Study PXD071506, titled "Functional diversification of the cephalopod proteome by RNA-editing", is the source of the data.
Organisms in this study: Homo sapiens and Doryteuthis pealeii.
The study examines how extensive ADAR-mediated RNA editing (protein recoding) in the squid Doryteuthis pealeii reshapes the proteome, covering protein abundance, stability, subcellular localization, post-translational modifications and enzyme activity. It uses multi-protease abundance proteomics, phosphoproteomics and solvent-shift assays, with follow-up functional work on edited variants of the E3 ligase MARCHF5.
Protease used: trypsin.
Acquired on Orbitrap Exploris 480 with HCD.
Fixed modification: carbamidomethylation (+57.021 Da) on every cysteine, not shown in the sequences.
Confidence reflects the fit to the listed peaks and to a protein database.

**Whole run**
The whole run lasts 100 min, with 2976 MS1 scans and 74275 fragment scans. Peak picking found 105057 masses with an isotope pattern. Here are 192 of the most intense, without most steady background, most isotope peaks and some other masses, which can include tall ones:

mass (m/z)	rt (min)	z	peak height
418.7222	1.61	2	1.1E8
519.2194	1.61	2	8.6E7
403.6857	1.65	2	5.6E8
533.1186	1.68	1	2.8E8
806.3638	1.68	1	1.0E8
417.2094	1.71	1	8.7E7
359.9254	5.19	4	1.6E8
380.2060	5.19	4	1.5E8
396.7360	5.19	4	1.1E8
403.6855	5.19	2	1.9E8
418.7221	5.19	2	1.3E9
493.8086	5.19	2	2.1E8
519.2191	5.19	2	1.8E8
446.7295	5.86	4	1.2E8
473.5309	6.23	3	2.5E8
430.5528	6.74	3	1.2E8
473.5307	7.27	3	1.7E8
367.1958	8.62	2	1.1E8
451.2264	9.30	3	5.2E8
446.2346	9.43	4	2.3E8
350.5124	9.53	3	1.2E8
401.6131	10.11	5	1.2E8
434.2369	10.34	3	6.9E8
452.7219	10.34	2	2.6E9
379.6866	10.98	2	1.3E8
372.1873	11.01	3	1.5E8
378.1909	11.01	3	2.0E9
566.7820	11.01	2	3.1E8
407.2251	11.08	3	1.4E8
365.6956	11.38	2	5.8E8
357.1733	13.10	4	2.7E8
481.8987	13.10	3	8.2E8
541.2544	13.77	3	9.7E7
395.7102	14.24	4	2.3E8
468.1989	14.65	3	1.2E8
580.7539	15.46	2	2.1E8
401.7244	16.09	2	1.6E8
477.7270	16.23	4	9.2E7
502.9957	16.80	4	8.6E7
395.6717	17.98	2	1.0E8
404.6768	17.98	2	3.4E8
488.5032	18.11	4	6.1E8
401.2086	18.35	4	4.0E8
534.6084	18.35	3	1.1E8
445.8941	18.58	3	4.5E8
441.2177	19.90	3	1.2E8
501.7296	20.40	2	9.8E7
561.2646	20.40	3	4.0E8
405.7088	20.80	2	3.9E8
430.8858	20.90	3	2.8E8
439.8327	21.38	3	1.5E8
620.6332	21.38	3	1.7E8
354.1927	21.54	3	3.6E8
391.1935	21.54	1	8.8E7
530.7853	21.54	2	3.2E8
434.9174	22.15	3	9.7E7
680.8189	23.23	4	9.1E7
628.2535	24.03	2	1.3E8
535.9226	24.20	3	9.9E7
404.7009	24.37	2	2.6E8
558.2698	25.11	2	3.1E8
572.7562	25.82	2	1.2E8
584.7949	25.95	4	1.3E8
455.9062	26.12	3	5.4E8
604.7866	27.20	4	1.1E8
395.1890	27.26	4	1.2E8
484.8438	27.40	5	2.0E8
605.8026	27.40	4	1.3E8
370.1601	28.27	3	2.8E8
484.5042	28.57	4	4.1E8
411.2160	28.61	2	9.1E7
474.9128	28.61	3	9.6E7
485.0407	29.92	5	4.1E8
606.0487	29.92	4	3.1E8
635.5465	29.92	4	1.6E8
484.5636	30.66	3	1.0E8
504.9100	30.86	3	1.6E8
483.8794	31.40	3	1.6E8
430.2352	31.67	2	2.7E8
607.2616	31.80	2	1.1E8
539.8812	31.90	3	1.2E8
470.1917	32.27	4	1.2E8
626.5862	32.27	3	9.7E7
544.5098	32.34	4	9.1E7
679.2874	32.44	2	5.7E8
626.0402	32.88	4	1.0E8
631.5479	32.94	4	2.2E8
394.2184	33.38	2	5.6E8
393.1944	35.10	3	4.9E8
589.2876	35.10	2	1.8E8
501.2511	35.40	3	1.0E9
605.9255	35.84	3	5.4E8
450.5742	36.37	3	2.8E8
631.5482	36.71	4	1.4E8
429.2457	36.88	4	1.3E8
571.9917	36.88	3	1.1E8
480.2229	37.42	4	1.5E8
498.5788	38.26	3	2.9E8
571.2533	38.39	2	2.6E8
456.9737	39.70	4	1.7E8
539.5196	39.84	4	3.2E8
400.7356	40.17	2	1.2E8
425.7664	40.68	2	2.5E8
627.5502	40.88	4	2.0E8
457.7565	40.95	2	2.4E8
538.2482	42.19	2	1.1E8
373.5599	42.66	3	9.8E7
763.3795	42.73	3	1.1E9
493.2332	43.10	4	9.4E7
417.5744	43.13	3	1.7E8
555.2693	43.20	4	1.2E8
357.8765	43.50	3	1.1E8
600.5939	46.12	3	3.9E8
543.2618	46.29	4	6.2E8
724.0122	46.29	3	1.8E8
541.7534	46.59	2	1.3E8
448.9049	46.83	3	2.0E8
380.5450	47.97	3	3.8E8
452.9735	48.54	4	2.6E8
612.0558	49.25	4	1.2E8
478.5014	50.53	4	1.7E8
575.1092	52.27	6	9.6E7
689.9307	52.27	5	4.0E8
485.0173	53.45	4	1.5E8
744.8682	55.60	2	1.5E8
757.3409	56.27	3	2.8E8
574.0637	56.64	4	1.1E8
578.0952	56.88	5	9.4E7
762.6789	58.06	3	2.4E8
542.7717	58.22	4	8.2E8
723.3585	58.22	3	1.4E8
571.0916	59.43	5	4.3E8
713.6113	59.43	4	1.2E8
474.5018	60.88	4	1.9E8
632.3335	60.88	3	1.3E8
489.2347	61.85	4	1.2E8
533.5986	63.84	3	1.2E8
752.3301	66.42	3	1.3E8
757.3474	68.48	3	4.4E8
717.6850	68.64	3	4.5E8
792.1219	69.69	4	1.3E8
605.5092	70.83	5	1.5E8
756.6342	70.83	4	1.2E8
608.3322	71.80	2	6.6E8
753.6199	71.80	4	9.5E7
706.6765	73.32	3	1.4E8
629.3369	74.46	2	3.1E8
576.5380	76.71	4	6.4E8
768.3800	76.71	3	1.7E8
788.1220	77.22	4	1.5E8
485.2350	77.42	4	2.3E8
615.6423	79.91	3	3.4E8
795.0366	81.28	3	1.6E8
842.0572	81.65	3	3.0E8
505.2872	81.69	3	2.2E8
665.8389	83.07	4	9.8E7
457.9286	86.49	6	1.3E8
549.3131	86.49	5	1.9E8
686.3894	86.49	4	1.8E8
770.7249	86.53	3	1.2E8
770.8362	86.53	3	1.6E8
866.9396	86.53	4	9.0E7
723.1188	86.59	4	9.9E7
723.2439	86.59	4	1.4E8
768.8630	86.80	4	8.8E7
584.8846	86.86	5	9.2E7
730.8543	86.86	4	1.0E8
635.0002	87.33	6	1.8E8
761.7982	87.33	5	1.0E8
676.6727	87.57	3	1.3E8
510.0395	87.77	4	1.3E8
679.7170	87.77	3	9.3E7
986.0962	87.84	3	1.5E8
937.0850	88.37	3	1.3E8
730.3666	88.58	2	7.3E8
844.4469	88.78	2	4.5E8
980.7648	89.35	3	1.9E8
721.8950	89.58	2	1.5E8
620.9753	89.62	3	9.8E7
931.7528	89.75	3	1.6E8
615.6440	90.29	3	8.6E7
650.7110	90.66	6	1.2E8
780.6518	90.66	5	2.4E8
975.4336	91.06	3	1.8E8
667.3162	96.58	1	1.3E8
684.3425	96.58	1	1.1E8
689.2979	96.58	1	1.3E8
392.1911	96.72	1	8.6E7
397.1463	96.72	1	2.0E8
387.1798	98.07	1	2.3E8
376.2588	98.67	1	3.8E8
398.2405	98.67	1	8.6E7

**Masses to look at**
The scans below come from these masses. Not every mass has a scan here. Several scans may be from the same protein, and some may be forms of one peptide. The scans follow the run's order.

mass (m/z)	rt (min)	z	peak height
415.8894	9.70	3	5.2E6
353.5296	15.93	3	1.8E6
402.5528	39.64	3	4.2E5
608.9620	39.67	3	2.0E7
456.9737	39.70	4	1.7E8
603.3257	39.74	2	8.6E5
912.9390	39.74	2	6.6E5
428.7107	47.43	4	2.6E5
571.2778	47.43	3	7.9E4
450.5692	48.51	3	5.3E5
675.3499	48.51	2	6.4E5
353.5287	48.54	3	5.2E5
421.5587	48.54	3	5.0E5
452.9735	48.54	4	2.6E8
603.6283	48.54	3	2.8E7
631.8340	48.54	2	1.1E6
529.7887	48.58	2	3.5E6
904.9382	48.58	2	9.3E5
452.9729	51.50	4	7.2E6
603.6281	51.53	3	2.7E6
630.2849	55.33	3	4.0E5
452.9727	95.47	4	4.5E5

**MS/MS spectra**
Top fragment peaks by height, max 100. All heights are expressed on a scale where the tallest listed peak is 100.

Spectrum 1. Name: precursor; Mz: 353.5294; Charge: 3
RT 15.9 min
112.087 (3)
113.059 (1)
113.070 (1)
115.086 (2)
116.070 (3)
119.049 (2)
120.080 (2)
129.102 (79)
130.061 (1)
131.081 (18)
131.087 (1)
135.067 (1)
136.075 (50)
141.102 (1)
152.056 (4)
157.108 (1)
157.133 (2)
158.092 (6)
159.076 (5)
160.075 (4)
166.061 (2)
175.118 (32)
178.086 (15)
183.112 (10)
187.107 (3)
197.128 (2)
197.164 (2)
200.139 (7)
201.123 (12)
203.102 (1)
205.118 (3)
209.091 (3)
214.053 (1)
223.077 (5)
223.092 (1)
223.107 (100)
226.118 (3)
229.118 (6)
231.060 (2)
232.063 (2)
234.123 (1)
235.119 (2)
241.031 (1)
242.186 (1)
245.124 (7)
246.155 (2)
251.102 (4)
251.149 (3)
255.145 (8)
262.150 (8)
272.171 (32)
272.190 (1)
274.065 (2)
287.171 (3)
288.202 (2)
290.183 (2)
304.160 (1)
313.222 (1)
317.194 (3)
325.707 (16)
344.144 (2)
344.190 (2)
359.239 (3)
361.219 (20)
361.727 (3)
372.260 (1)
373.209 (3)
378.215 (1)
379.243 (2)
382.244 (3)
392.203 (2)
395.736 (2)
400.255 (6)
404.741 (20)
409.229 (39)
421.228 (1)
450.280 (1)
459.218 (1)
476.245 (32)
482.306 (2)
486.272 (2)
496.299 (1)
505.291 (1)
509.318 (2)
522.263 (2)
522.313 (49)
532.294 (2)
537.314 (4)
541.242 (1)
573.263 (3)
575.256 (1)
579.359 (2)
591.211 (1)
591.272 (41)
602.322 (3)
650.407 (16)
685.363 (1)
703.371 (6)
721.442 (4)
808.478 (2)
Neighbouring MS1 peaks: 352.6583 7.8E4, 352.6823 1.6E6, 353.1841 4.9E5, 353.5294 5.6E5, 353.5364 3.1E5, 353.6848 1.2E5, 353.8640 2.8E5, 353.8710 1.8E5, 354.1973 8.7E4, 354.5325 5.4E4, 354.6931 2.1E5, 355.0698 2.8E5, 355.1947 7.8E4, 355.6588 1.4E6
Peak annotations: {"imm R-NH3": 112.087, "SA-CO internal": 131.081, "imm Y": 136.075, "y1-H2O": 157.108, "y1-NH3": 158.092, "SA internal": 159.076, "y1": 175.118, "AK internal": 200.139, "y3++": 205.118, "a2": 223.107, "HP internal": 235.119, "KI internal": 242.186, "b2": 251.102, "IH internal": 251.149, "y2-NH3": 255.145, "y2": 272.171, "SAK internal": 287.171, "AKI internal": 313.222, "y5-NH3++": 317.194, "y5++": 325.707, "KIH internal": 379.243, "y3-NH3": 392.203, "y7-H2O++": 395.736, "SAKI internal": 400.255, "y7++": 404.741, "y3": 409.229, "AKIH internal": 450.280, "y8++": 486.272, "y4-NH3": 505.291, "y4": 522.313, "y5": 650.407, "y6": 721.442, "y7": 808.478}
Call: SYSAKIHPR (0.99)
Protein: 70 kDa neurofilament protein (Q01241, Doryteuthis pealeii)

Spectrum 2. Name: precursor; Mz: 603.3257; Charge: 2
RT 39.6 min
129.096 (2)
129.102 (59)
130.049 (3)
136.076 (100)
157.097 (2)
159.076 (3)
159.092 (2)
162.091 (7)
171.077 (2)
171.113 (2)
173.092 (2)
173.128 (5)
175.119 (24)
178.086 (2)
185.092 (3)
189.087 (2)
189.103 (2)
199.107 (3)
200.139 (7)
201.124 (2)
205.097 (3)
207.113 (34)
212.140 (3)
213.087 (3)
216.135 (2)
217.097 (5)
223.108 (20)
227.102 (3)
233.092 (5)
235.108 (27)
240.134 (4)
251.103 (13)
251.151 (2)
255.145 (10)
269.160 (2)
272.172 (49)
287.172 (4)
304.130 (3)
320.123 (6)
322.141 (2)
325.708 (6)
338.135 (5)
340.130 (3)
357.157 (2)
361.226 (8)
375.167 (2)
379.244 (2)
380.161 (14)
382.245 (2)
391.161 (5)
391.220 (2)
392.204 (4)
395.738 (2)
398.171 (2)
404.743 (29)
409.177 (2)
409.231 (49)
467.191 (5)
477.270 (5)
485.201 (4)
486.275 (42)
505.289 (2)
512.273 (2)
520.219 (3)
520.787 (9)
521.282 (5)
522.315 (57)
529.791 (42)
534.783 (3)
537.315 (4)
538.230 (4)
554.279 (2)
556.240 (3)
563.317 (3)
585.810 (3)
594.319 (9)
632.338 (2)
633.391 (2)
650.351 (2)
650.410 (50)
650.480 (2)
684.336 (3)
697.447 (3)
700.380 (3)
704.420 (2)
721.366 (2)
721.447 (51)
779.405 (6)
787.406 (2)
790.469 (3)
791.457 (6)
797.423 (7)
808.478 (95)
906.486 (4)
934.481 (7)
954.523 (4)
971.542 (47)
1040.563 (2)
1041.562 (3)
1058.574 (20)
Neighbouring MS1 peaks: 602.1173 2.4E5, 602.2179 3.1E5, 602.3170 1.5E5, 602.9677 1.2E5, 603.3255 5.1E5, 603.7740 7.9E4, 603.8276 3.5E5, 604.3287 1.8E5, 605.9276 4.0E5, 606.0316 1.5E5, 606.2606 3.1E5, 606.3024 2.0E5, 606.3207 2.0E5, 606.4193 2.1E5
Relative to scan 1, this peptide measures about 147.07 Da heavier. Recurring here: that scan's y3, y4, y5, y5++, y6, y7, y7++ and y8++. Moved by the same mass: that scan's b2 to 398.171 (b3 here).
Peak annotations: {"imm Y": 136.076, "SA internal": 159.076, "y1": 175.119, "AK internal": 200.139, "a2": 207.113, "b2-H2O": 217.097, "SY-CO internal": 223.108, "SY-H2O internal": 233.092, "b2": 235.108, "SY internal": 251.103, "IH internal": 251.151, "y2-NH3": 255.145, "SAK-H2O internal": 269.160, "y2": 272.172, "SAK internal": 287.172, "YSA-H2O internal": 304.130, "SYS-H2O internal": 320.123, "YSA internal": 322.141, "y5++": 325.708, "SYS internal": 338.135, "y6++": 361.226, "KIH internal": 379.244, "b3-H2O": 380.161, "y3-H2O": 391.220, "y3-NH3": 392.204, "y7-H2O++": 395.738, "b3": 398.171, "y7++": 404.743, "y3": 409.231, "b4-H2O": 467.191, "y8-H2O++": 477.270, "b4": 485.201, "y8++": 486.275, "y4-NH3": 505.289, "y9-H2O++": 520.787, "y9-NH3++": 521.282, "y4": 522.315, "y9++": 529.791, "b5-H2O": 538.230, "b5": 556.240, "p-H2O++": 594.319, "y5": 650.410, "b6": 684.336, "y6-NH3": 704.420, "y6": 721.447, "b7-H2O": 779.405, "y7-H2O": 790.469, "y7-NH3": 791.457, "b7": 797.423, "y7": 808.478, "a8": 906.486, "b8": 934.481, "y8-NH3": 954.523, "y8": 971.542, "y9-H2O": 1040.563, "y9-H2O isotope": 1041.562, "y9": 1058.574}
Call: FSYSAKIHPR (0.99)
Protein: 70 kDa neurofilament protein (Q01241, Doryteuthis pealeii)

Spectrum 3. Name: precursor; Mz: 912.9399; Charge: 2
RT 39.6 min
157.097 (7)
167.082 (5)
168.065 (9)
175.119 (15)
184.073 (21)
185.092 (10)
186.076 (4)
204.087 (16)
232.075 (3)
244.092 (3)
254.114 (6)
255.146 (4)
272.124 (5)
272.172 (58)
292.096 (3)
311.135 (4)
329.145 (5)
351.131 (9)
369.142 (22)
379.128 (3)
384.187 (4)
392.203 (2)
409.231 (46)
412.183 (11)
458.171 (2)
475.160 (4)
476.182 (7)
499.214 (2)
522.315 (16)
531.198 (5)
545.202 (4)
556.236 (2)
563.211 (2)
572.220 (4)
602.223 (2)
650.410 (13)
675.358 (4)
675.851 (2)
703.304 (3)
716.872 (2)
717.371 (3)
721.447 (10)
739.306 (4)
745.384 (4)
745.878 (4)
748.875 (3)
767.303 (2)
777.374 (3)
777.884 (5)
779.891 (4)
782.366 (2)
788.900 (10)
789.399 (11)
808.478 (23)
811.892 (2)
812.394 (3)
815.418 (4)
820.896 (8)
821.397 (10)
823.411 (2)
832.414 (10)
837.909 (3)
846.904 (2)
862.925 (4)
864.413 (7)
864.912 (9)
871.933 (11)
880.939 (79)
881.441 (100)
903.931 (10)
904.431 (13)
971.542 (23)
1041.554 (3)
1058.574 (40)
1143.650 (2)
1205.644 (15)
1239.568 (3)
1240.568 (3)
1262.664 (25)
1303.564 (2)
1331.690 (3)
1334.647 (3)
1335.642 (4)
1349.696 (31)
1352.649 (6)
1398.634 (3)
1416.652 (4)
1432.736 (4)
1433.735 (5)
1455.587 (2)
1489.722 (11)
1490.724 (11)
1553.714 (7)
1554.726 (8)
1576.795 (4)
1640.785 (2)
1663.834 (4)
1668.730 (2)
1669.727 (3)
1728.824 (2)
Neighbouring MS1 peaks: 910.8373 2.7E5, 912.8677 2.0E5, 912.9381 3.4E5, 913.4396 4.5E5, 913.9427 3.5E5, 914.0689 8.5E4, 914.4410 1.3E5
Compared with scan 2, the neutral mass is about 619.23 Da heavier. The two peak together, so the shorter may have broken off the longer in the ion source. Recurring here: that scan's y2, y3, y4, y5, y6, y7, y8 and y9. Shifted by that mass: that scan's b6 to 1303.564 (b13 here), b7 to 1416.652 (b14 here), b8 to 1553.714 (b15 here).
Peak annotations: {"a2": 157.097, "b2-H2O": 167.082, "y1": 175.119, "b2": 185.092, "b3-H2O": 254.114, "y2-NH3": 255.146, "b3": 272.124, "y2": 272.172, "SGM(ox) internal": 292.096, "b4-H2O": 311.135, "b4": 329.145, "SSGM(ox) internal": 379.128, "y3-NH3": 392.203, "y3": 409.231, "b5-CH4SO": 412.183, "b5-H2O": 458.171, "b5": 476.182, "b6-CH4SO": 499.214, "y4": 522.315, "b6-H2O": 545.202, "b7-CH4SO": 556.236, "b6": 563.211, "b7-H2O": 602.223, "y5": 650.410, "y12++": 675.358, "b8-CH4SO": 703.304, "y13-CH4SO++": 716.872, "y13-CH4SO++ isotope": 717.371, "y6": 721.447, "a8": 739.306, "y14-CH4SO++": 745.384, "y13++": 748.875, "b8": 767.303, "y14++": 777.374, "y15-CH4SO++": 788.900, "y15-CH4SO++ isotope": 789.399, "y7": 808.478, "y15-H2O++": 811.892, "y15-H2O++ isotope": 812.394, "y15++": 820.896, "y15++ isotope": 821.397, "y16-CH4SO++": 832.414, "y16++": 864.413, "y16++ isotope": 864.912, "p-CH4SO++": 880.939, "p-CH4SO++ isotope": 881.441, "p-H2O++": 903.931, "p-NH3++": 904.431, "y8": 971.542, "y9-NH3": 1041.554, "y9": 1058.574, "y10": 1205.644, "b13-CH4SO": 1239.568, "b13-CH4SO isotope": 1240.568, "y11": 1262.664, "b13": 1303.564, "y12-H2O": 1331.690, "y12": 1349.696, "b14-CH4SO": 1352.649, "b14-H2O": 1398.634, "b14": 1416.652, "y13-CH4SO": 1432.736, "y13-CH4SO isotope": 1433.735, "b15": 1553.714, "b15 isotope": 1554.726, "y15-CH4SO": 1576.795, "y15": 1640.785}
Call: PSSGM(ox)SGFSYSAKIHPR (0.99)
Protein: 70 kDa neurofilament protein (Q01241, Doryteuthis pealeii)

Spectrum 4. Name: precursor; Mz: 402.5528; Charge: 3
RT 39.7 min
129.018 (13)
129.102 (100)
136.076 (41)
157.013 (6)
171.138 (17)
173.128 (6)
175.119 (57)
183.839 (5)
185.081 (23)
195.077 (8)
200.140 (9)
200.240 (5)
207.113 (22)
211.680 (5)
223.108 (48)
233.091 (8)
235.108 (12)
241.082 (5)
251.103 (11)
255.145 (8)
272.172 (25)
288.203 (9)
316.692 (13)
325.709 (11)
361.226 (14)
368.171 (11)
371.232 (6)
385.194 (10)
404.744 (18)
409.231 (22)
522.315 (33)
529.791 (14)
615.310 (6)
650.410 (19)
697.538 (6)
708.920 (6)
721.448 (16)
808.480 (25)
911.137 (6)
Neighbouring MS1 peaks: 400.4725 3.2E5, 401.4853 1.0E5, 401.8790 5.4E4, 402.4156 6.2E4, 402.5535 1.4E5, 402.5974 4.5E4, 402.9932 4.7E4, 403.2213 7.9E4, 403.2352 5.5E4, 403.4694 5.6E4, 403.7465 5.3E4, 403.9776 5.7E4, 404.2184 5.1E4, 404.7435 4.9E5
The same neutral mass as scan 2, in a different charge state and at about the same time. Shared peaks include that scan's y4, y5, y5++, y6, y6++, y7, y7++ and y9++.
Peak annotations: {"imm Y": 136.076, "y1": 175.119, "AK internal": 200.140, "a2": 207.113, "SY-CO internal": 223.108, "SY-H2O internal": 233.091, "b2": 235.108, "SY internal": 251.103, "y2-NH3": 255.145, "y2": 272.172, "y5++": 325.709, "y6++": 361.226, "y7++": 404.744, "y3": 409.231, "y4": 522.315, "y9++": 529.791, "y5": 650.410, "y6": 721.448, "y7": 808.480}
Call: FSYSAKIHPR (0.99)
Protein: 70 kDa neurofilament protein (Q01241, Doryteuthis pealeii)

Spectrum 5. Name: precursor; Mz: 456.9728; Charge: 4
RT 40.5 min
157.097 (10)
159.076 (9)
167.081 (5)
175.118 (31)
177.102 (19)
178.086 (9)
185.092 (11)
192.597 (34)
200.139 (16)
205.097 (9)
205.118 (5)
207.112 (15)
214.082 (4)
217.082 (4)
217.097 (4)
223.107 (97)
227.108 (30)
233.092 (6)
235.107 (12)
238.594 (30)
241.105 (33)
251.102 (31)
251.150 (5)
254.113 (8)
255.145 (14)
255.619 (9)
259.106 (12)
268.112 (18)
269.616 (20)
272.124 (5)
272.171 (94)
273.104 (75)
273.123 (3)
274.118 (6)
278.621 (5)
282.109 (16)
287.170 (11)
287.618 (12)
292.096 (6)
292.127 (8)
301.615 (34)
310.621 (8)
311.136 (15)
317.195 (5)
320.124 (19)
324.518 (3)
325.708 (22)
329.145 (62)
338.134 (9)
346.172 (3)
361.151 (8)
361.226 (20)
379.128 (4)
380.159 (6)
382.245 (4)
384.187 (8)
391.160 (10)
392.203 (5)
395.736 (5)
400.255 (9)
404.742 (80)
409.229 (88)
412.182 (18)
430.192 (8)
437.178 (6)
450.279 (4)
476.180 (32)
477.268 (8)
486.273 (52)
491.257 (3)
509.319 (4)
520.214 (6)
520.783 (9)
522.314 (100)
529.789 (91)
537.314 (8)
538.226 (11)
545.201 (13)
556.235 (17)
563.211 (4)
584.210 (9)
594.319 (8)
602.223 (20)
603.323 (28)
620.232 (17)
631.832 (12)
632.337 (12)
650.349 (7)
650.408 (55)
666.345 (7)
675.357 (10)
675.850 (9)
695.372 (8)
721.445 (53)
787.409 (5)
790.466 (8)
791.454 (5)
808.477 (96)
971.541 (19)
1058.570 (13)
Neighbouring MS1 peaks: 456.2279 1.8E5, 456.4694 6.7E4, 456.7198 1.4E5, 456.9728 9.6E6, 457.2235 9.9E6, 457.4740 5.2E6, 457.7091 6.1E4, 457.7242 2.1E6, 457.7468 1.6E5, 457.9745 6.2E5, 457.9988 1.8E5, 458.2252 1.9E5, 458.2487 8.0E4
Same neutral mass as scan 3, at another charge. Recurring here: scan 3's y3, y4, y5, y6, y7, y8, y9 and y12++.
Peak annotations: {"a2": 157.097, "SA internal": 159.076, "b2-H2O": 167.081, "y1": 175.118, "GF-CO internal": 177.102, "b2": 185.092, "AK internal": 200.139, "GF internal": 205.097, "y3++": 205.118, "FS-CO internal": 207.112, "FS-H2O internal": 217.097, "SY-CO internal": 223.107, "SY-H2O internal": 233.092, "FS internal": 235.107, "SY internal": 251.102, "IH internal": 251.150, "b3-H2O": 254.113, "y2-NH3": 255.145, "b3": 272.124, "y2": 272.171, "SGF-H2O internal": 274.118, "SAK internal": 287.170, "SGM(ox) internal": 292.096, "SGF internal": 292.127, "b4-H2O": 311.136, "y5-NH3++": 317.195, "SYS-H2O internal": 320.124, "y8+++": 324.518, "y5++": 325.708, "b4": 329.145, "SYS internal": 338.134, "y6++": 361.226, "SSGM(ox) internal": 379.128, "y3-NH3": 392.203, "y7-H2O++": 395.736, "SAKI internal": 400.255, "y7++": 404.742, "y3": 409.229, "b5-CH4SO": 412.182, "AKIH internal": 450.279, "b5": 476.180, "y8-H2O++": 477.268, "y8++": 486.273, "y9-H2O++": 520.783, "y4": 522.314, "y9++": 529.789, "b6-H2O": 545.201, "b7-CH4SO": 556.235, "b6": 563.211, "y10-H2O++": 594.319, "b7-H2O": 602.223, "y10++": 603.323, "b7": 620.232, "y11++": 631.832, "y11++ isotope": 632.337, "y5": 650.408, "y12-H2O++": 666.345, "y12++": 675.357, "y6": 721.445, "y7-H2O": 790.466, "y7-NH3": 791.454, "y7": 808.477, "y8": 971.541, "y9": 1058.570}
Call: PSSGM(ox)SGFSYSAKIHPR (0.99)
Protein: 70 kDa neurofilament protein (Q01241, Doryteuthis pealeii)

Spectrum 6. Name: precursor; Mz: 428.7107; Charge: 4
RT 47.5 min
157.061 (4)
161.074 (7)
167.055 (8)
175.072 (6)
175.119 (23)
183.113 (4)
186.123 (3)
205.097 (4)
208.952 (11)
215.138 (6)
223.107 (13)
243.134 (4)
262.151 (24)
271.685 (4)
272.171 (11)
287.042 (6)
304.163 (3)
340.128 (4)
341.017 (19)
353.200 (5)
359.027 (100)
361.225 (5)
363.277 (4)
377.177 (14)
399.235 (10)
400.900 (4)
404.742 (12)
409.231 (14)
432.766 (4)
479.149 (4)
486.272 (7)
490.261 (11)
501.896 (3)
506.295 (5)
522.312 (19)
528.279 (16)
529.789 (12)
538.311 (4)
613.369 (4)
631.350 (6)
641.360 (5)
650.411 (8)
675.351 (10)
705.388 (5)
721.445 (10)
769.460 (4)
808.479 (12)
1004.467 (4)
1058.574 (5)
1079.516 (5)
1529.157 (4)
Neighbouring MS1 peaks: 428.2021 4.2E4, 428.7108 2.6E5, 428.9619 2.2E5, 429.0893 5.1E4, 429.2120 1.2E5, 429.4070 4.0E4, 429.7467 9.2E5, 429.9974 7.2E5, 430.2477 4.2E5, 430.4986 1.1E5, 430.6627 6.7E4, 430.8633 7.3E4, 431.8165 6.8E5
Against scan 2, the neutral mass is about 506.18 Da heavier. Shared peaks include scan 2's y5, y6, y6++, y7, y7++, y8++, y9 and y9++.
Peak annotations: {"b2-H2O": 157.061, "b2": 175.072, "y1": 175.119, "y2": 272.171, "y6++": 361.225, "y7++": 404.742, "y3": 409.231, "y8++": 486.272, "y4": 522.312, "y9++": 529.789, "y5": 650.411, "y12++": 675.351, "y6": 721.445, "y7": 808.479, "y9": 1058.574}
Call: SSGMSGFSYSAKIHPR (0.99)
Protein: 70 kDa neurofilament protein (Q01241, Doryteuthis pealeii)

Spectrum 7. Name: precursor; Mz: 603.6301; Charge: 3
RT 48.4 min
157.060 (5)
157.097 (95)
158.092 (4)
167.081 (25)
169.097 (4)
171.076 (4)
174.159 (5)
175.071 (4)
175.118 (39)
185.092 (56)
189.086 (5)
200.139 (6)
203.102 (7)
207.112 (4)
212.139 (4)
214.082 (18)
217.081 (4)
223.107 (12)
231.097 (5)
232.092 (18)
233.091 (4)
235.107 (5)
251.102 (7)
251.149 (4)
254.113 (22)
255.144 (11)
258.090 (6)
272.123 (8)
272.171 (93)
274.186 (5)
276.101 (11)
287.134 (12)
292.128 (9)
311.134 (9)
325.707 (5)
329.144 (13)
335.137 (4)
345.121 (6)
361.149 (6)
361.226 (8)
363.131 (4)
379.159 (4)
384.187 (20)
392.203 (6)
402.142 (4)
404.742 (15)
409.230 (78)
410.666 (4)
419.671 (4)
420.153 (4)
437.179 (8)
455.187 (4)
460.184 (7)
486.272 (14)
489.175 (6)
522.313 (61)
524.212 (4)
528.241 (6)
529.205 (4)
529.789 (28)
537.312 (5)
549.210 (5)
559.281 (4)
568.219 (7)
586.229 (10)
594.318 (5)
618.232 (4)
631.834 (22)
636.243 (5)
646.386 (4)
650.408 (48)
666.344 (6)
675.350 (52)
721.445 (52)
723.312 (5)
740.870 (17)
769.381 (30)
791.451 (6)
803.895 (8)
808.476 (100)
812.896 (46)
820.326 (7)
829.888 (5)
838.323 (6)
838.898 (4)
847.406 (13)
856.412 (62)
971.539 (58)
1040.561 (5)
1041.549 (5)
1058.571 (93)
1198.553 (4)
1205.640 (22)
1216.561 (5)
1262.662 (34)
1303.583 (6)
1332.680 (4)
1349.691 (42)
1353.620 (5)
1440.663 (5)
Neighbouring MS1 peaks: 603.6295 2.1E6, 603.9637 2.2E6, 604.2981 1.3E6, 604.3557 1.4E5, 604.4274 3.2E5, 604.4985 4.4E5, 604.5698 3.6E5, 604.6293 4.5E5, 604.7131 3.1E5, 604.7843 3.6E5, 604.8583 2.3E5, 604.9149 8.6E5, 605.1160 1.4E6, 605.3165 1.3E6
Relative to scan 5, this peptide measures about 15.99 Da lighter. Recurring here: scan 5's y7, y7++, y8, y8++, y9, y9++, y11++ and y12++. Moved by the same mass: that scan's b5 to 460.184.
Peak annotations: {"SS-H2O internal": 157.060, "a2": 157.097, "y1-NH3": 158.092, "b2-H2O": 167.081, "SS internal": 175.071, "y1": 175.118, "b2": 185.092, "AK internal": 200.139, "FS-CO internal": 207.112, "SSG-H2O internal": 214.082, "SY-CO internal": 223.107, "SSG internal": 232.092, "SY-H2O internal": 233.091, "FS internal": 235.107, "SY internal": 251.102, "IH internal": 251.149, "b3-H2O": 254.113, "y2-NH3": 255.144, "SGM-H2O internal": 258.090, "b3": 272.123, "y2": 272.171, "SGM internal": 276.101, "SGF internal": 292.128, "b4-H2O": 311.134, "y5++": 325.707, "b4": 329.144, "y6++": 361.226, "SSGM internal": 363.131, "SGFS internal": 379.159, "y3-NH3": 392.203, "y7++": 404.742, "y3": 409.230, "b5": 460.184, "y8++": 486.272, "y4": 522.313, "b6-H2O": 529.205, "y9++": 529.789, "b7-H2O": 586.229, "y10-H2O++": 594.318, "y11++": 631.834, "y5": 650.408, "y12-H2O++": 666.344, "y12++": 675.350, "y6": 721.445, "y13++": 740.870, "y14++": 769.381, "y7-NH3": 791.451, "y15-H2O++": 803.895, "y7": 808.476, "y15++": 812.896, "b9-H2O": 820.326, "y16-H2O++": 847.406, "y16++": 856.412, "y8": 971.539, "y9-H2O": 1040.561, "y9-NH3": 1041.549, "y9": 1058.571, "y10": 1205.640, "y11": 1262.662, "y12": 1349.691}
Call: PSSGMSGFSYSAKIHPR (0.99)
Protein: 70 kDa neurofilament protein (Q01241, Doryteuthis pealeii)

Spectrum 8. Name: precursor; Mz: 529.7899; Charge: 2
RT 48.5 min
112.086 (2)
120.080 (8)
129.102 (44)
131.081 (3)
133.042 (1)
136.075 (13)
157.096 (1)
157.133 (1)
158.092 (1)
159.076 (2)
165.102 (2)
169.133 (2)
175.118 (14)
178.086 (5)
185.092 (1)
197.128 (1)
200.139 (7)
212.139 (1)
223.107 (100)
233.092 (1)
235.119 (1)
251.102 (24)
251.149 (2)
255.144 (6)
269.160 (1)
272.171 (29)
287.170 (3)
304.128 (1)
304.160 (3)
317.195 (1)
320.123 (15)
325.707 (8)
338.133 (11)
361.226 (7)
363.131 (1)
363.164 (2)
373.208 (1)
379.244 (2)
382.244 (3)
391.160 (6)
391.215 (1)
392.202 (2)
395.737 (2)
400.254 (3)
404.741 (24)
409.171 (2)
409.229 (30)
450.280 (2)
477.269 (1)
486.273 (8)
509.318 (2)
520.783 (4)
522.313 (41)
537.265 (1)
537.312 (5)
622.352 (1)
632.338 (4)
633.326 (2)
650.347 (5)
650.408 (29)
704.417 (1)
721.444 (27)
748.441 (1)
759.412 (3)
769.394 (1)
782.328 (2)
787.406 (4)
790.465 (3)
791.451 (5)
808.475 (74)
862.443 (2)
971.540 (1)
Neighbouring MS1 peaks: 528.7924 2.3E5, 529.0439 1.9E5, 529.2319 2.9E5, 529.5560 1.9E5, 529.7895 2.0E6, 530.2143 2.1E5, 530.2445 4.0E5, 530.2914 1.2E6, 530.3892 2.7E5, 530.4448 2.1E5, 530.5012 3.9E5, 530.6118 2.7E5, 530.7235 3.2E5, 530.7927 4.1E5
Same neutral mass as scan 1, in a different charge state, but 33 min later. Recurring here: scan 1's y3, y4, y5, y5++, y6, y7, y7++ and y8++.
Peak annotations: {"imm R-NH3": 112.086, "SA-CO internal": 131.081, "imm Y": 136.075, "y1-NH3": 158.092, "SA internal": 159.076, "y1": 175.118, "AK internal": 200.139, "a2": 223.107, "b2-H2O": 233.092, "HP internal": 235.119, "b2": 251.102, "IH internal": 251.149, "y2-NH3": 255.144, "SAK-H2O internal": 269.160, "y2": 272.171, "SAK internal": 287.170, "y5-NH3++": 317.195, "b3-H2O": 320.123, "y5++": 325.707, "b3": 338.133, "y6++": 361.226, "KIH internal": 379.244, "b4-H2O": 391.160, "y3-H2O": 391.215, "y3-NH3": 392.202, "y7-H2O++": 395.737, "SAKI internal": 400.254, "y7++": 404.741, "b4": 409.171, "y3": 409.229, "AKIH internal": 450.280, "y8-H2O++": 477.269, "y8++": 486.273, "p-H2O++": 520.783, "y4": 522.313, "b5": 537.265, "a6": 622.352, "b6-H2O": 632.338, "b6-NH3": 633.326, "b6": 650.347, "y5": 650.408, "y6-NH3": 704.417, "y6": 721.444, "a7": 759.412, "b7-H2O": 769.394, "b7": 787.406, "y7-H2O": 790.465, "y7-NH3": 791.451, "y7": 808.475, "y8": 971.540}
Call: SYSAKIHPR (0.99)
Protein: 70 kDa neurofilament protein (Q01241, Doryteuthis pealeii)

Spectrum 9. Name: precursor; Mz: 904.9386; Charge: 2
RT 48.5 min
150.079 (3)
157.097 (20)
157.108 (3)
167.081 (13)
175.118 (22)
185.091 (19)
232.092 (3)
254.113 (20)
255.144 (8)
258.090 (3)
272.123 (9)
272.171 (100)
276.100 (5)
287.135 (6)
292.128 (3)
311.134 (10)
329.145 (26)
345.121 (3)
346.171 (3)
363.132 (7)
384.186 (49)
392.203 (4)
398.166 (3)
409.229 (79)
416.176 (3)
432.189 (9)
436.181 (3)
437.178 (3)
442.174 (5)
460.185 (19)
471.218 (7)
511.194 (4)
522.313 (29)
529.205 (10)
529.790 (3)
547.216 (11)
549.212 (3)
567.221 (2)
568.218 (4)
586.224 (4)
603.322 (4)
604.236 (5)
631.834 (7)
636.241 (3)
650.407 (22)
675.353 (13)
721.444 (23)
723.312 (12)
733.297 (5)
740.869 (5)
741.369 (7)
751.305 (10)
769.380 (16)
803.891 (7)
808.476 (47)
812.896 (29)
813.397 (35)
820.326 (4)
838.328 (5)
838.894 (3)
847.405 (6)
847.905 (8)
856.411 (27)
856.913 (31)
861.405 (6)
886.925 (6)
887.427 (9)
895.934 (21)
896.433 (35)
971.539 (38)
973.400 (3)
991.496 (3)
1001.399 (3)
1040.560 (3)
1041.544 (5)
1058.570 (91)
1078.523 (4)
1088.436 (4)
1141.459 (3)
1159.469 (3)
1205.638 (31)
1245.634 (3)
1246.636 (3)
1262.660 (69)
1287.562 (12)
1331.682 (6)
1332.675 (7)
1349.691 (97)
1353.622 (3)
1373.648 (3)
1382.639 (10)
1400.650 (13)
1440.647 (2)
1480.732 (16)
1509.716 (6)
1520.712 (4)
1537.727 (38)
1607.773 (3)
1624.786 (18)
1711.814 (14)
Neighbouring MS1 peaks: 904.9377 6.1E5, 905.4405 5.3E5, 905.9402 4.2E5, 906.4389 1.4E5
The same neutral mass as scan 7, at another charge and at about the same time. Recurring here: scan 7's y11, y11++, y12, y12++, y13++, y14++, y15++ and y16++.
Peak annotations: {"a2": 157.097, "y1-H2O": 157.108, "b2-H2O": 167.081, "y1": 175.118, "b2": 185.091, "SSG internal": 232.092, "b3-H2O": 254.113, "y2-NH3": 255.144, "SGM-H2O internal": 258.090, "b3": 272.123, "y2": 272.171, "SGM internal": 276.100, "SGF internal": 292.128, "b4-H2O": 311.134, "b4": 329.145, "SSGM internal": 363.132, "y3-NH3": 392.203, "y3": 409.229, "a5": 432.189, "b5-H2O": 442.174, "b5": 460.185, "y4": 522.313, "b6-H2O": 529.205, "y9++": 529.790, "b6": 547.216, "b7-H2O": 586.224, "y10++": 603.322, "b7": 604.236, "y11++": 631.834, "y5": 650.407, "y12++": 675.353, "y6": 721.444, "a8": 723.312, "b8-H2O": 733.297, "y13++": 740.869, "y13++ isotope": 741.369, "b8": 751.305, "y14++": 769.380, "y15-H2O++": 803.891, "y7": 808.476, "y15++": 812.896, "y15++ isotope": 813.397, "b9-H2O": 820.326, "y16-H2O++": 847.405, "y16-NH3++": 847.905, "y16++": 856.411, "y16++ isotope": 856.913, "p-H2O++": 895.934, "p-NH3++": 896.433, "y8": 971.539, "a10": 973.400, "b10": 1001.399, "y9-H2O": 1040.560, "y9-NH3": 1041.544, "y9": 1058.570, "b11": 1088.436, "b12-H2O": 1141.459, "b12": 1159.469, "y10": 1205.638, "y11-NH3": 1245.634, "y11-NH3 isotope": 1246.636, "y11": 1262.660, "b13": 1287.562, "y12-H2O": 1331.682, "y12-NH3": 1332.675, "y12": 1349.691, "b14-H2O": 1382.639, "b14": 1400.650, "y13": 1480.732, "y15": 1624.786, "y16": 1711.814}
Call: PSSGMSGFSYSAKIHPR (0.99)
Protein: 70 kDa neurofilament protein (Q01241, Doryteuthis pealeii)

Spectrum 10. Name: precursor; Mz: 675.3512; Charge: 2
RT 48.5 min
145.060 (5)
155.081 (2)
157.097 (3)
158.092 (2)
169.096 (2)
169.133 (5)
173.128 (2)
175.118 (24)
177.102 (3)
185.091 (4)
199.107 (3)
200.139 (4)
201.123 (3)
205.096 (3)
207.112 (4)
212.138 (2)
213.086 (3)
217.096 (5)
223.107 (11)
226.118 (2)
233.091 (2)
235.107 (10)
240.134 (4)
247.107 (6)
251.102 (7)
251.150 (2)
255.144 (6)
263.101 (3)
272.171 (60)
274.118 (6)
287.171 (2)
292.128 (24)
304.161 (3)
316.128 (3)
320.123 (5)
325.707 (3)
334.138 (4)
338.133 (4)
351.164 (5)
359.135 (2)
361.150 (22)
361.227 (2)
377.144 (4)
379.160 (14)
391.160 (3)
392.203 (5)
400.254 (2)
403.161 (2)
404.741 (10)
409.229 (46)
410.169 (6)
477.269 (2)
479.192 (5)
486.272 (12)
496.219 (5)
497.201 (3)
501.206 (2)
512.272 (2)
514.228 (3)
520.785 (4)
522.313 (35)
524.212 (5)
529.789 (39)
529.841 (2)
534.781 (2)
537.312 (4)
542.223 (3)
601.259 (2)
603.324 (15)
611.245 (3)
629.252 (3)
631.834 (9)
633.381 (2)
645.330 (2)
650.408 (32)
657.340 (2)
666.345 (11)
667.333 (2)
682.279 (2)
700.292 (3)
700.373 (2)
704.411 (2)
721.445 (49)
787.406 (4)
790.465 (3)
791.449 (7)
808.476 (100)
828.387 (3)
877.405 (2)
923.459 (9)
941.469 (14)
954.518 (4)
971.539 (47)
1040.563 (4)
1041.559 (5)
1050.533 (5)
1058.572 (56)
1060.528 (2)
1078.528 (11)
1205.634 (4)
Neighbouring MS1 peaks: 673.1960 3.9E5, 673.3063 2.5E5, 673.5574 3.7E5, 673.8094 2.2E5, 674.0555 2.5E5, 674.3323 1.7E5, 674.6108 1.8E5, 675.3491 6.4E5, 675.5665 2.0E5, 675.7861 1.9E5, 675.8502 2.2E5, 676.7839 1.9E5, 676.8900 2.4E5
Relative to scan 2, the neutral mass is about 144.05 Da heavier. Recurring here: scan 2's y6, y6++, y7, y7++, y8, y8++, y9 and y9++. Moved by the same mass: scan 2's b2 to 379.160 (b4 here), b3 to 542.223 (b5 here), b4 to 629.252 (b6 here), b5 to 700.292 (b7 here), b6 to 828.387 (b8 here).
Peak annotations: {"b2": 145.060, "y1-NH3": 158.092, "y1": 175.118, "GF-CO internal": 177.102, "AK internal": 200.139, "GF internal": 205.096, "FS-CO internal": 207.112, "FS-H2O internal": 217.096, "SY-CO internal": 223.107, "SY-H2O internal": 233.091, "FS internal": 235.107, "SY internal": 251.102, "IH internal": 251.150, "y2-NH3": 255.144, "y2": 272.171, "b3-H2O": 274.118, "SAK internal": 287.171, "b3": 292.128, "SYS-H2O internal": 320.123, "SYS internal": 338.133, "a4": 351.164, "b4-H2O": 361.150, "y6++": 361.227, "b4": 379.160, "y3-NH3": 392.203, "SAKI internal": 400.254, "y7++": 404.741, "y3": 409.229, "y8-H2O++": 477.269, "y8++": 486.272, "a5": 514.228, "y9-H2O++": 520.785, "y4": 522.313, "b5-H2O": 524.212, "y9++": 529.789, "b5": 542.223, "a6": 601.259, "y10++": 603.324, "b6-H2O": 611.245, "b6": 629.252, "y11++": 631.834, "y5-NH3": 633.381, "y5": 650.408, "p-H2O++": 666.345, "b7-H2O": 682.279, "b7": 700.292, "y6": 721.445, "y7-H2O": 790.465, "y7-NH3": 791.449, "y7": 808.476, "b8": 828.387, "b9-H2O": 923.459, "b9": 941.469, "y8-NH3": 954.518, "y8": 971.539, "y9-H2O": 1040.563, "y9-H2O isotope": 1041.559, "a10": 1050.533, "y9": 1058.572, "b10-H2O": 1060.528, "b10": 1078.528, "y10": 1205.634}
Call: SGFSYSAKIHPR (0.99)
Protein: 70 kDa neurofilament protein (Q01241, Doryteuthis pealeii)

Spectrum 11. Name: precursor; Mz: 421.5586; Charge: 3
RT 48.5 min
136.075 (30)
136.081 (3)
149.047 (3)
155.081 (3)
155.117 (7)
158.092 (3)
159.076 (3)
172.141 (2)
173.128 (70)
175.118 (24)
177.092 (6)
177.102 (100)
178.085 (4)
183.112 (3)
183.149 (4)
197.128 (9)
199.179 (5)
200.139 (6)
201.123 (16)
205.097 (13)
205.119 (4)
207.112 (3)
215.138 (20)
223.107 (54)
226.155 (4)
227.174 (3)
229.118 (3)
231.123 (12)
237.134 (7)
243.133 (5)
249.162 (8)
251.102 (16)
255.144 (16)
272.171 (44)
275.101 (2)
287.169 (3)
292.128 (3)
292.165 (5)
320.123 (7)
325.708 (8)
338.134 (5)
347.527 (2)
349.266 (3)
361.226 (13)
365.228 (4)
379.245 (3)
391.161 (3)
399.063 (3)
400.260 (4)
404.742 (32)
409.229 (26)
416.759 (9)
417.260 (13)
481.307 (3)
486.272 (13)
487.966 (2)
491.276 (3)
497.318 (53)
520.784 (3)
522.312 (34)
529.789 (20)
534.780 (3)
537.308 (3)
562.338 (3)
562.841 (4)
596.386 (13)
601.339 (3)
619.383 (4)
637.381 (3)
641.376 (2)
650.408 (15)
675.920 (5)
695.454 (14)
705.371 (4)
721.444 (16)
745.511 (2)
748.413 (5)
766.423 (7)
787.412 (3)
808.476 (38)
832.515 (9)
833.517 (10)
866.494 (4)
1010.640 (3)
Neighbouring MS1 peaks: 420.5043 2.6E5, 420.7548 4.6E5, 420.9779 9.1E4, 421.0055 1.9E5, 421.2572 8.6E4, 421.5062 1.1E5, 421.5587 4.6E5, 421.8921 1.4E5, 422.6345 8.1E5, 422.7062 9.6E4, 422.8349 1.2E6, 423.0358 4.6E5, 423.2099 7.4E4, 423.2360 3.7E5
Relative to scan 2, this peptide measures about 57.02 Da heavier. The peaks in common include that scan's y5, y5++, y6, y6++, y7, y7++, y8++ and y9++. Shifted by that mass: scan 2's b2 to 292.128 (b3 here).
Peak annotations: {"imm Y": 136.075, "y1-NH3": 158.092, "SA internal": 159.076, "y1": 175.118, "a2": 177.102, "AK internal": 200.139, "b2": 205.097, "y3++": 205.119, "SY-CO internal": 223.107, "SY internal": 251.102, "y2-NH3": 255.144, "y2": 272.171, "SAK internal": 287.169, "b3": 292.128, "SYS-H2O internal": 320.123, "y5++": 325.708, "SYS internal": 338.134, "y6++": 361.226, "KIH internal": 379.245, "y7++": 404.742, "y3": 409.229, "y8++": 486.272, "y9-H2O++": 520.784, "y4": 522.312, "y9++": 529.789, "y5": 650.408, "y6": 721.444, "y7": 808.476}
Call: GFSYSAKIHPR (0.99)
Protein: 70 kDa neurofilament protein (Q01241, Doryteuthis pealeii)

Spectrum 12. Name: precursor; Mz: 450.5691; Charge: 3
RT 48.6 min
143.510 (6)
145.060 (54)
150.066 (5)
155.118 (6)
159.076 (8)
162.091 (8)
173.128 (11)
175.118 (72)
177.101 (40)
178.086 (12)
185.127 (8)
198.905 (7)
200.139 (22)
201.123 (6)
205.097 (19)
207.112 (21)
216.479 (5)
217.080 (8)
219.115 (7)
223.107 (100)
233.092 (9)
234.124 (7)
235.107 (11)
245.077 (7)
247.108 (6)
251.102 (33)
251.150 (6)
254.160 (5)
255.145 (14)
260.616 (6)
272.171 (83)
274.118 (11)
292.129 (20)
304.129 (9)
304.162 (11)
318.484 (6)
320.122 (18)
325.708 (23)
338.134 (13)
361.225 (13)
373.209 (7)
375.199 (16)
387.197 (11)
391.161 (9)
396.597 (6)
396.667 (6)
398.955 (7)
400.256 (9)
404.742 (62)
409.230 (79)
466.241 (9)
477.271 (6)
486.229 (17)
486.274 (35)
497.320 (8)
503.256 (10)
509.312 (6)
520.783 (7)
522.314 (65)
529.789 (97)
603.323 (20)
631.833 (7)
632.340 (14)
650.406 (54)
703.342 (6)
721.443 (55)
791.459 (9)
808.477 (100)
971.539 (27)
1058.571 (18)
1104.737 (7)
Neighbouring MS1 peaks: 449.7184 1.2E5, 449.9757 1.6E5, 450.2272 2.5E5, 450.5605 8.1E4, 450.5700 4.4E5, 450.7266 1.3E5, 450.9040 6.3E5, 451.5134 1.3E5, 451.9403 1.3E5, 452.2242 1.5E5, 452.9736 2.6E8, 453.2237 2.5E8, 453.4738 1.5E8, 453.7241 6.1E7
Same neutral mass as scan 10, in a different charge state and at about the same time. Shared peaks include scan 10's y7, y7++, y8, y8++, y9, y9++, y10++ and y11++.
Peak annotations: {"b2": 145.060, "SA internal": 159.076, "y1": 175.118, "GF-CO internal": 177.101, "AK internal": 200.139, "GF internal": 205.097, "FS-CO internal": 207.112, "SY-CO internal": 223.107, "SY-H2O internal": 233.092, "FS internal": 235.107, "SY internal": 251.102, "IH internal": 251.150, "y2-H2O": 254.160, "y2-NH3": 255.145, "y2": 272.171, "b3-H2O": 274.118, "b3": 292.129, "SYS-H2O internal": 320.122, "y5++": 325.708, "SYS internal": 338.134, "y6++": 361.225, "SAKI internal": 400.256, "y7++": 404.742, "y3": 409.230, "y8-H2O++": 477.271, "y8++": 486.274, "y9-H2O++": 520.783, "y4": 522.314, "y9++": 529.789, "y10++": 603.323, "y11++": 631.833, "y5": 650.406, "y6": 721.443, "y7": 808.477, "y8": 971.539, "y9": 1058.571}
Call: SGFSYSAKIHPR (0.99)
Protein: 70 kDa neurofilament protein (Q01241, Doryteuthis pealeii)

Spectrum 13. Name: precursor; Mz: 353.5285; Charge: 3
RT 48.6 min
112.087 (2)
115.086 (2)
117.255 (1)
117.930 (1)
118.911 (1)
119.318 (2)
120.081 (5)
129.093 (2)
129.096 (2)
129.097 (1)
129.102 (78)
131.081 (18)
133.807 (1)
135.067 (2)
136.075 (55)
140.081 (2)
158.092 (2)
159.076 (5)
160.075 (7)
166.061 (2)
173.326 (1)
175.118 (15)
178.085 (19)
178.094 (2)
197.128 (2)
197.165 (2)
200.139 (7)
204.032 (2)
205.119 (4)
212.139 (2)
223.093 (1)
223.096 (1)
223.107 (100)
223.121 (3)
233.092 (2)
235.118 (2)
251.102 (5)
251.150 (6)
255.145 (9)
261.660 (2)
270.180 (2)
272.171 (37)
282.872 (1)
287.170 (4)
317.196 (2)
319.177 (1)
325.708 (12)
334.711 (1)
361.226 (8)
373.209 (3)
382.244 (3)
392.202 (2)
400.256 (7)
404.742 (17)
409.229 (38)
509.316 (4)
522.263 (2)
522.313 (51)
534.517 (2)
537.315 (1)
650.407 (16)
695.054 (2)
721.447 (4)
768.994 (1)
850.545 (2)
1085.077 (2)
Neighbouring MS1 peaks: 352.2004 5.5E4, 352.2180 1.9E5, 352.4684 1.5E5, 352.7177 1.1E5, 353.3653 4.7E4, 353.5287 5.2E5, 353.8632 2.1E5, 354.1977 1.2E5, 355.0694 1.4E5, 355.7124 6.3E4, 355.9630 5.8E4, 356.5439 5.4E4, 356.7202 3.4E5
The same neutral mass as scan 8, at another charge and at about the same time. Shared peaks include scan 8's y2, y3, y4, y5, y5++, y6, y6++ and y7++.
Peak annotations: {"imm R-NH3": 112.087, "SA-CO internal": 131.081, "imm Y": 136.075, "y1-NH3": 158.092, "SA internal": 159.076, "y1": 175.118, "AK internal": 200.139, "y3++": 205.119, "a2": 223.107, "b2-H2O": 233.092, "HP internal": 235.118, "b2": 251.102, "IH internal": 251.150, "y2-NH3": 255.145, "y4++": 261.660, "y2": 272.171, "SAK internal": 287.170, "y5-NH3++": 317.196, "y5++": 325.708, "y6++": 361.226, "y3-NH3": 392.202, "SAKI internal": 400.256, "y7++": 404.742, "y3": 409.229, "y4": 522.313, "y5": 650.407, "y6": 721.447}
Call: SYSAKIHPR (0.99)
Protein: 70 kDa neurofilament protein (Q01241, Doryteuthis pealeii)

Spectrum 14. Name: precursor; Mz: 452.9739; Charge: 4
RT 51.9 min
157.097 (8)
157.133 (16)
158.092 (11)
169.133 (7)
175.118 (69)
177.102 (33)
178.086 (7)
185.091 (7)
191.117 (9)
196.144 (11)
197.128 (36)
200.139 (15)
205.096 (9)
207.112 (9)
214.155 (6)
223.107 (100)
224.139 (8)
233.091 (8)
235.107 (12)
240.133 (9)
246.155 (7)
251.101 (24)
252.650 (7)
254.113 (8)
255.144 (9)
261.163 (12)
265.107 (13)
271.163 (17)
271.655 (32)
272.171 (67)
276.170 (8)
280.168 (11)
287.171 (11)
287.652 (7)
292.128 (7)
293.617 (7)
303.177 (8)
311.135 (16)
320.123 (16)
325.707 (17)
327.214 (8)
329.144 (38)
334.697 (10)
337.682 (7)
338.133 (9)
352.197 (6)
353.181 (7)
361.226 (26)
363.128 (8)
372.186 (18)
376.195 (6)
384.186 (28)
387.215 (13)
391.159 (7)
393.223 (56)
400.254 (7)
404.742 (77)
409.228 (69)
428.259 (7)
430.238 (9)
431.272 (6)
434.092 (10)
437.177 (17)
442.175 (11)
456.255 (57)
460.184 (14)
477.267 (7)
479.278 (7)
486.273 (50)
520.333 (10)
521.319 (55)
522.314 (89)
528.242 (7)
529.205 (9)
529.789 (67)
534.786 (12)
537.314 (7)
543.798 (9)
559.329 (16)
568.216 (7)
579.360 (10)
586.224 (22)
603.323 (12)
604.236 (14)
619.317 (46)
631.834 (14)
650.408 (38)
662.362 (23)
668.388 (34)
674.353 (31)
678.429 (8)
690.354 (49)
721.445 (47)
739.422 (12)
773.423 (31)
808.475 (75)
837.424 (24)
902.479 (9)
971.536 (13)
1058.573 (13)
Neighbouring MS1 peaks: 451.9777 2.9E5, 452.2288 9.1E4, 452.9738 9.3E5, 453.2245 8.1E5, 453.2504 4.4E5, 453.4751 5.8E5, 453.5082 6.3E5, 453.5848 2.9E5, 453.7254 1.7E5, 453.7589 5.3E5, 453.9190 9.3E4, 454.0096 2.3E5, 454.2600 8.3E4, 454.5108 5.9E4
The same neutral mass as scan 7, at another charge, but 3 min later. Recurring here: scan 7's y6++, y7, y7++, y8, y8++, y9, y9++ and y11++.
Peak annotations: {"a2": 157.097, "y1-NH3": 158.092, "y1": 175.118, "GF-CO internal": 177.102, "b2": 185.091, "AK internal": 200.139, "GF internal": 205.096, "FS-CO internal": 207.112, "SY-CO internal": 223.107, "SY-H2O internal": 233.091, "FS internal": 235.107, "SY internal": 251.101, "b3-H2O": 254.113, "y2-NH3": 255.144, "y2": 272.171, "SAK internal": 287.171, "SGF internal": 292.128, "b4-H2O": 311.135, "SYS-H2O internal": 320.123, "y5++": 325.707, "b4": 329.144, "SYS internal": 338.133, "y6++": 361.226, "SAKI internal": 400.254, "y7++": 404.742, "y3": 409.228, "b5-H2O": 442.175, "b5": 460.184, "y8-H2O++": 477.267, "y8++": 486.273, "y4": 522.314, "b6-H2O": 529.205, "y9++": 529.789, "b7-H2O": 586.224, "y10++": 603.323, "b7": 604.236, "y11++": 631.834, "y5": 650.408, "y6": 721.445, "y7": 808.475, "y8": 971.536, "y9": 1058.573}
Call: PSSGMSGFSYSAKIHPR (0.99)
Protein: 70 kDa neurofilament protein (Q01241, Doryteuthis pealeii)

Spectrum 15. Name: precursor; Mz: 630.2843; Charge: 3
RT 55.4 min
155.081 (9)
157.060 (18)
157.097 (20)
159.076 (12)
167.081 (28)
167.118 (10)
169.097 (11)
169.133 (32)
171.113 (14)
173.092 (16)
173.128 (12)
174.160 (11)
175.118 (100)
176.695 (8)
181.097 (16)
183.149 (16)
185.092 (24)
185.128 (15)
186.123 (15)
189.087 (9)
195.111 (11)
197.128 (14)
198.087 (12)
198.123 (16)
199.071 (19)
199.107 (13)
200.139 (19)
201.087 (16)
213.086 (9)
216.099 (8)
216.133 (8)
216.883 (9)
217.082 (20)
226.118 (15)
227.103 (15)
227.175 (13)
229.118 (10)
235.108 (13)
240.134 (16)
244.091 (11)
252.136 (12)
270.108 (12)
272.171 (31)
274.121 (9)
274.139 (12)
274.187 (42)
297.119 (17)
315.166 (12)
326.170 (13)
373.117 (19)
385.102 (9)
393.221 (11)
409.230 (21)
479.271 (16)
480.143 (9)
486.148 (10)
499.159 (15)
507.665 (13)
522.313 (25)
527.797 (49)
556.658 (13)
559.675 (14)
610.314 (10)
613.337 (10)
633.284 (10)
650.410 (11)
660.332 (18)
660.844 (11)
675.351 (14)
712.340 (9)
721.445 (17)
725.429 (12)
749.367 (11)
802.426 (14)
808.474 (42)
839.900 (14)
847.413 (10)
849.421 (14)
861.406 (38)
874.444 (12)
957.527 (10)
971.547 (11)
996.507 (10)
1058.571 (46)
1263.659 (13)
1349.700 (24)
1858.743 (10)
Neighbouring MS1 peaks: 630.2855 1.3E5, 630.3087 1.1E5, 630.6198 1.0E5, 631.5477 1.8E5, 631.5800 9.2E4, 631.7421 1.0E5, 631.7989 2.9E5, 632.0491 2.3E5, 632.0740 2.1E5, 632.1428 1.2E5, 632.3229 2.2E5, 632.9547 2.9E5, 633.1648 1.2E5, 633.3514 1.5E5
Relative to scan 7, the neutral mass is about 79.96 Da heavier. The peaks in common include that scan's y4, y5, y6, y7, y8, y9, y12 and y12++.
Peak annotations: {"a2": 157.097, "b2-H2O": 167.081, "y1": 175.118, "b2": 185.092, "y2": 272.171, "y3": 409.230, "y4": 522.313, "y5": 650.410, "y12++": 675.351, "y6": 721.445, "y7": 808.474, "y16-H3PO4++": 847.413, "y8": 971.547, "y9": 1058.571, "y12": 1349.700}
Call: PSS(ph)GMSGFSYSAKIHPR (0.85); or PS(ph)SGMSGFSYSAKIHPR (0.15)
Localization is not certain.
Protein: 70 kDa neurofilament protein (Q01241, Doryteuthis pealeii)

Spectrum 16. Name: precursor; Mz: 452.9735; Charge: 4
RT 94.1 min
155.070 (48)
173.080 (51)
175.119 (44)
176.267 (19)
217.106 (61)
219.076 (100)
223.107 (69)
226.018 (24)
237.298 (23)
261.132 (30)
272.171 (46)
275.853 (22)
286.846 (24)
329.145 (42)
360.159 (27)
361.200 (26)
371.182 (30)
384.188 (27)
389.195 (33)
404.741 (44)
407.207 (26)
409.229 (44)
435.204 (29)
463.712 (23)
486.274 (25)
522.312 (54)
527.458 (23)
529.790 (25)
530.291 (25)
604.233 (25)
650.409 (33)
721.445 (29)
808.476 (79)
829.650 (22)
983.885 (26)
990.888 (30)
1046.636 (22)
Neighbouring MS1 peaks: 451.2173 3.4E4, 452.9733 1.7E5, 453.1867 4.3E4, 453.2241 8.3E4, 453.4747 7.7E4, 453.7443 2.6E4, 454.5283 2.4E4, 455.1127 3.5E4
Same precursor as scan 14, but 42 min later. Shared peaks include that scan's y3, y4, y5, y6, y7, y7++, y8++ and y9++.
Peak annotations: {"y1": 175.119, "y2": 272.171, "b4": 329.145, "y7++": 404.741, "y3": 409.229, "y8++": 486.274, "y4": 522.312, "y9++": 529.790, "y9++ isotope": 530.291, "b7": 604.233, "y5": 650.409, "y6": 721.445, "y7": 808.476}
Call: PSSGMSGFSYSAKIHPR (0.99)
Protein: 70 kDa neurofilament protein (Q01241, Doryteuthis pealeii)

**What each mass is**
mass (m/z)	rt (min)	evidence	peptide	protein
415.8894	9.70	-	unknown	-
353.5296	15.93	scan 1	SYSAKIHPR	70 kDa neurofilament protein (Q01241)
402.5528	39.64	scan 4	FSYSAKIHPR	70 kDa neurofilament protein (Q01241)
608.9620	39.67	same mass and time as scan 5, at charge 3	PSSGM(ox)SGFSYSAKIHPR	70 kDa neurofilament protein (Q01241)
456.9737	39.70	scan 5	PSSGM(ox)SGFSYSAKIHPR	70 kDa neurofilament protein (Q01241)
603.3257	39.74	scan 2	FSYSAKIHPR	70 kDa neurofilament protein (Q01241)
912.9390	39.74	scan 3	PSSGM(ox)SGFSYSAKIHPR	70 kDa neurofilament protein (Q01241)
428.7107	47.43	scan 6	SSGMSGFSYSAKIHPR	70 kDa neurofilament protein (Q01241)
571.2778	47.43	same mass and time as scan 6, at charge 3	SSGMSGFSYSAKIHPR	70 kDa neurofilament protein (Q01241)
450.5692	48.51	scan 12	SGFSYSAKIHPR	70 kDa neurofilament protein (Q01241)
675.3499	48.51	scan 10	SGFSYSAKIHPR	70 kDa neurofilament protein (Q01241)
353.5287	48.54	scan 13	SYSAKIHPR	70 kDa neurofilament protein (Q01241)
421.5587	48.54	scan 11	GFSYSAKIHPR	70 kDa neurofilament protein (Q01241)
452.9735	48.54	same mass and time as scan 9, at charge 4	PSSGMSGFSYSAKIHPR	70 kDa neurofilament protein (Q01241)
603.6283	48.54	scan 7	PSSGMSGFSYSAKIHPR	70 kDa neurofilament protein (Q01241)
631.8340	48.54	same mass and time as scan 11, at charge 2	GFSYSAKIHPR	70 kDa neurofilament protein (Q01241)
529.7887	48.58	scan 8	SYSAKIHPR	70 kDa neurofilament protein (Q01241)
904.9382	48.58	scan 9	PSSGMSGFSYSAKIHPR	70 kDa neurofilament protein (Q01241)
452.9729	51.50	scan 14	PSSGMSGFSYSAKIHPR	70 kDa neurofilament protein (Q01241)
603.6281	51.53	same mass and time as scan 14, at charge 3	PSSGMSGFSYSAKIHPR	70 kDa neurofilament protein (Q01241)
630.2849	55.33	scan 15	PSS(ph)GMSGFSYSAKIHPR (site uncertain)	70 kDa neurofilament protein (Q01241)
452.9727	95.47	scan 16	PSSGMSGFSYSAKIHPR	70 kDa neurofilament protein (Q01241)

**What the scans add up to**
- Scans 1, 2, 3, 4, 5, 6, 7, 8, 9, 10, 11, 12, 13, 14, 15 and 16: 6 peptides of 70 kDa neurofilament protein (Q01241, Doryteuthis pealeii). These scans cover residues 22-38 of its 615 residues.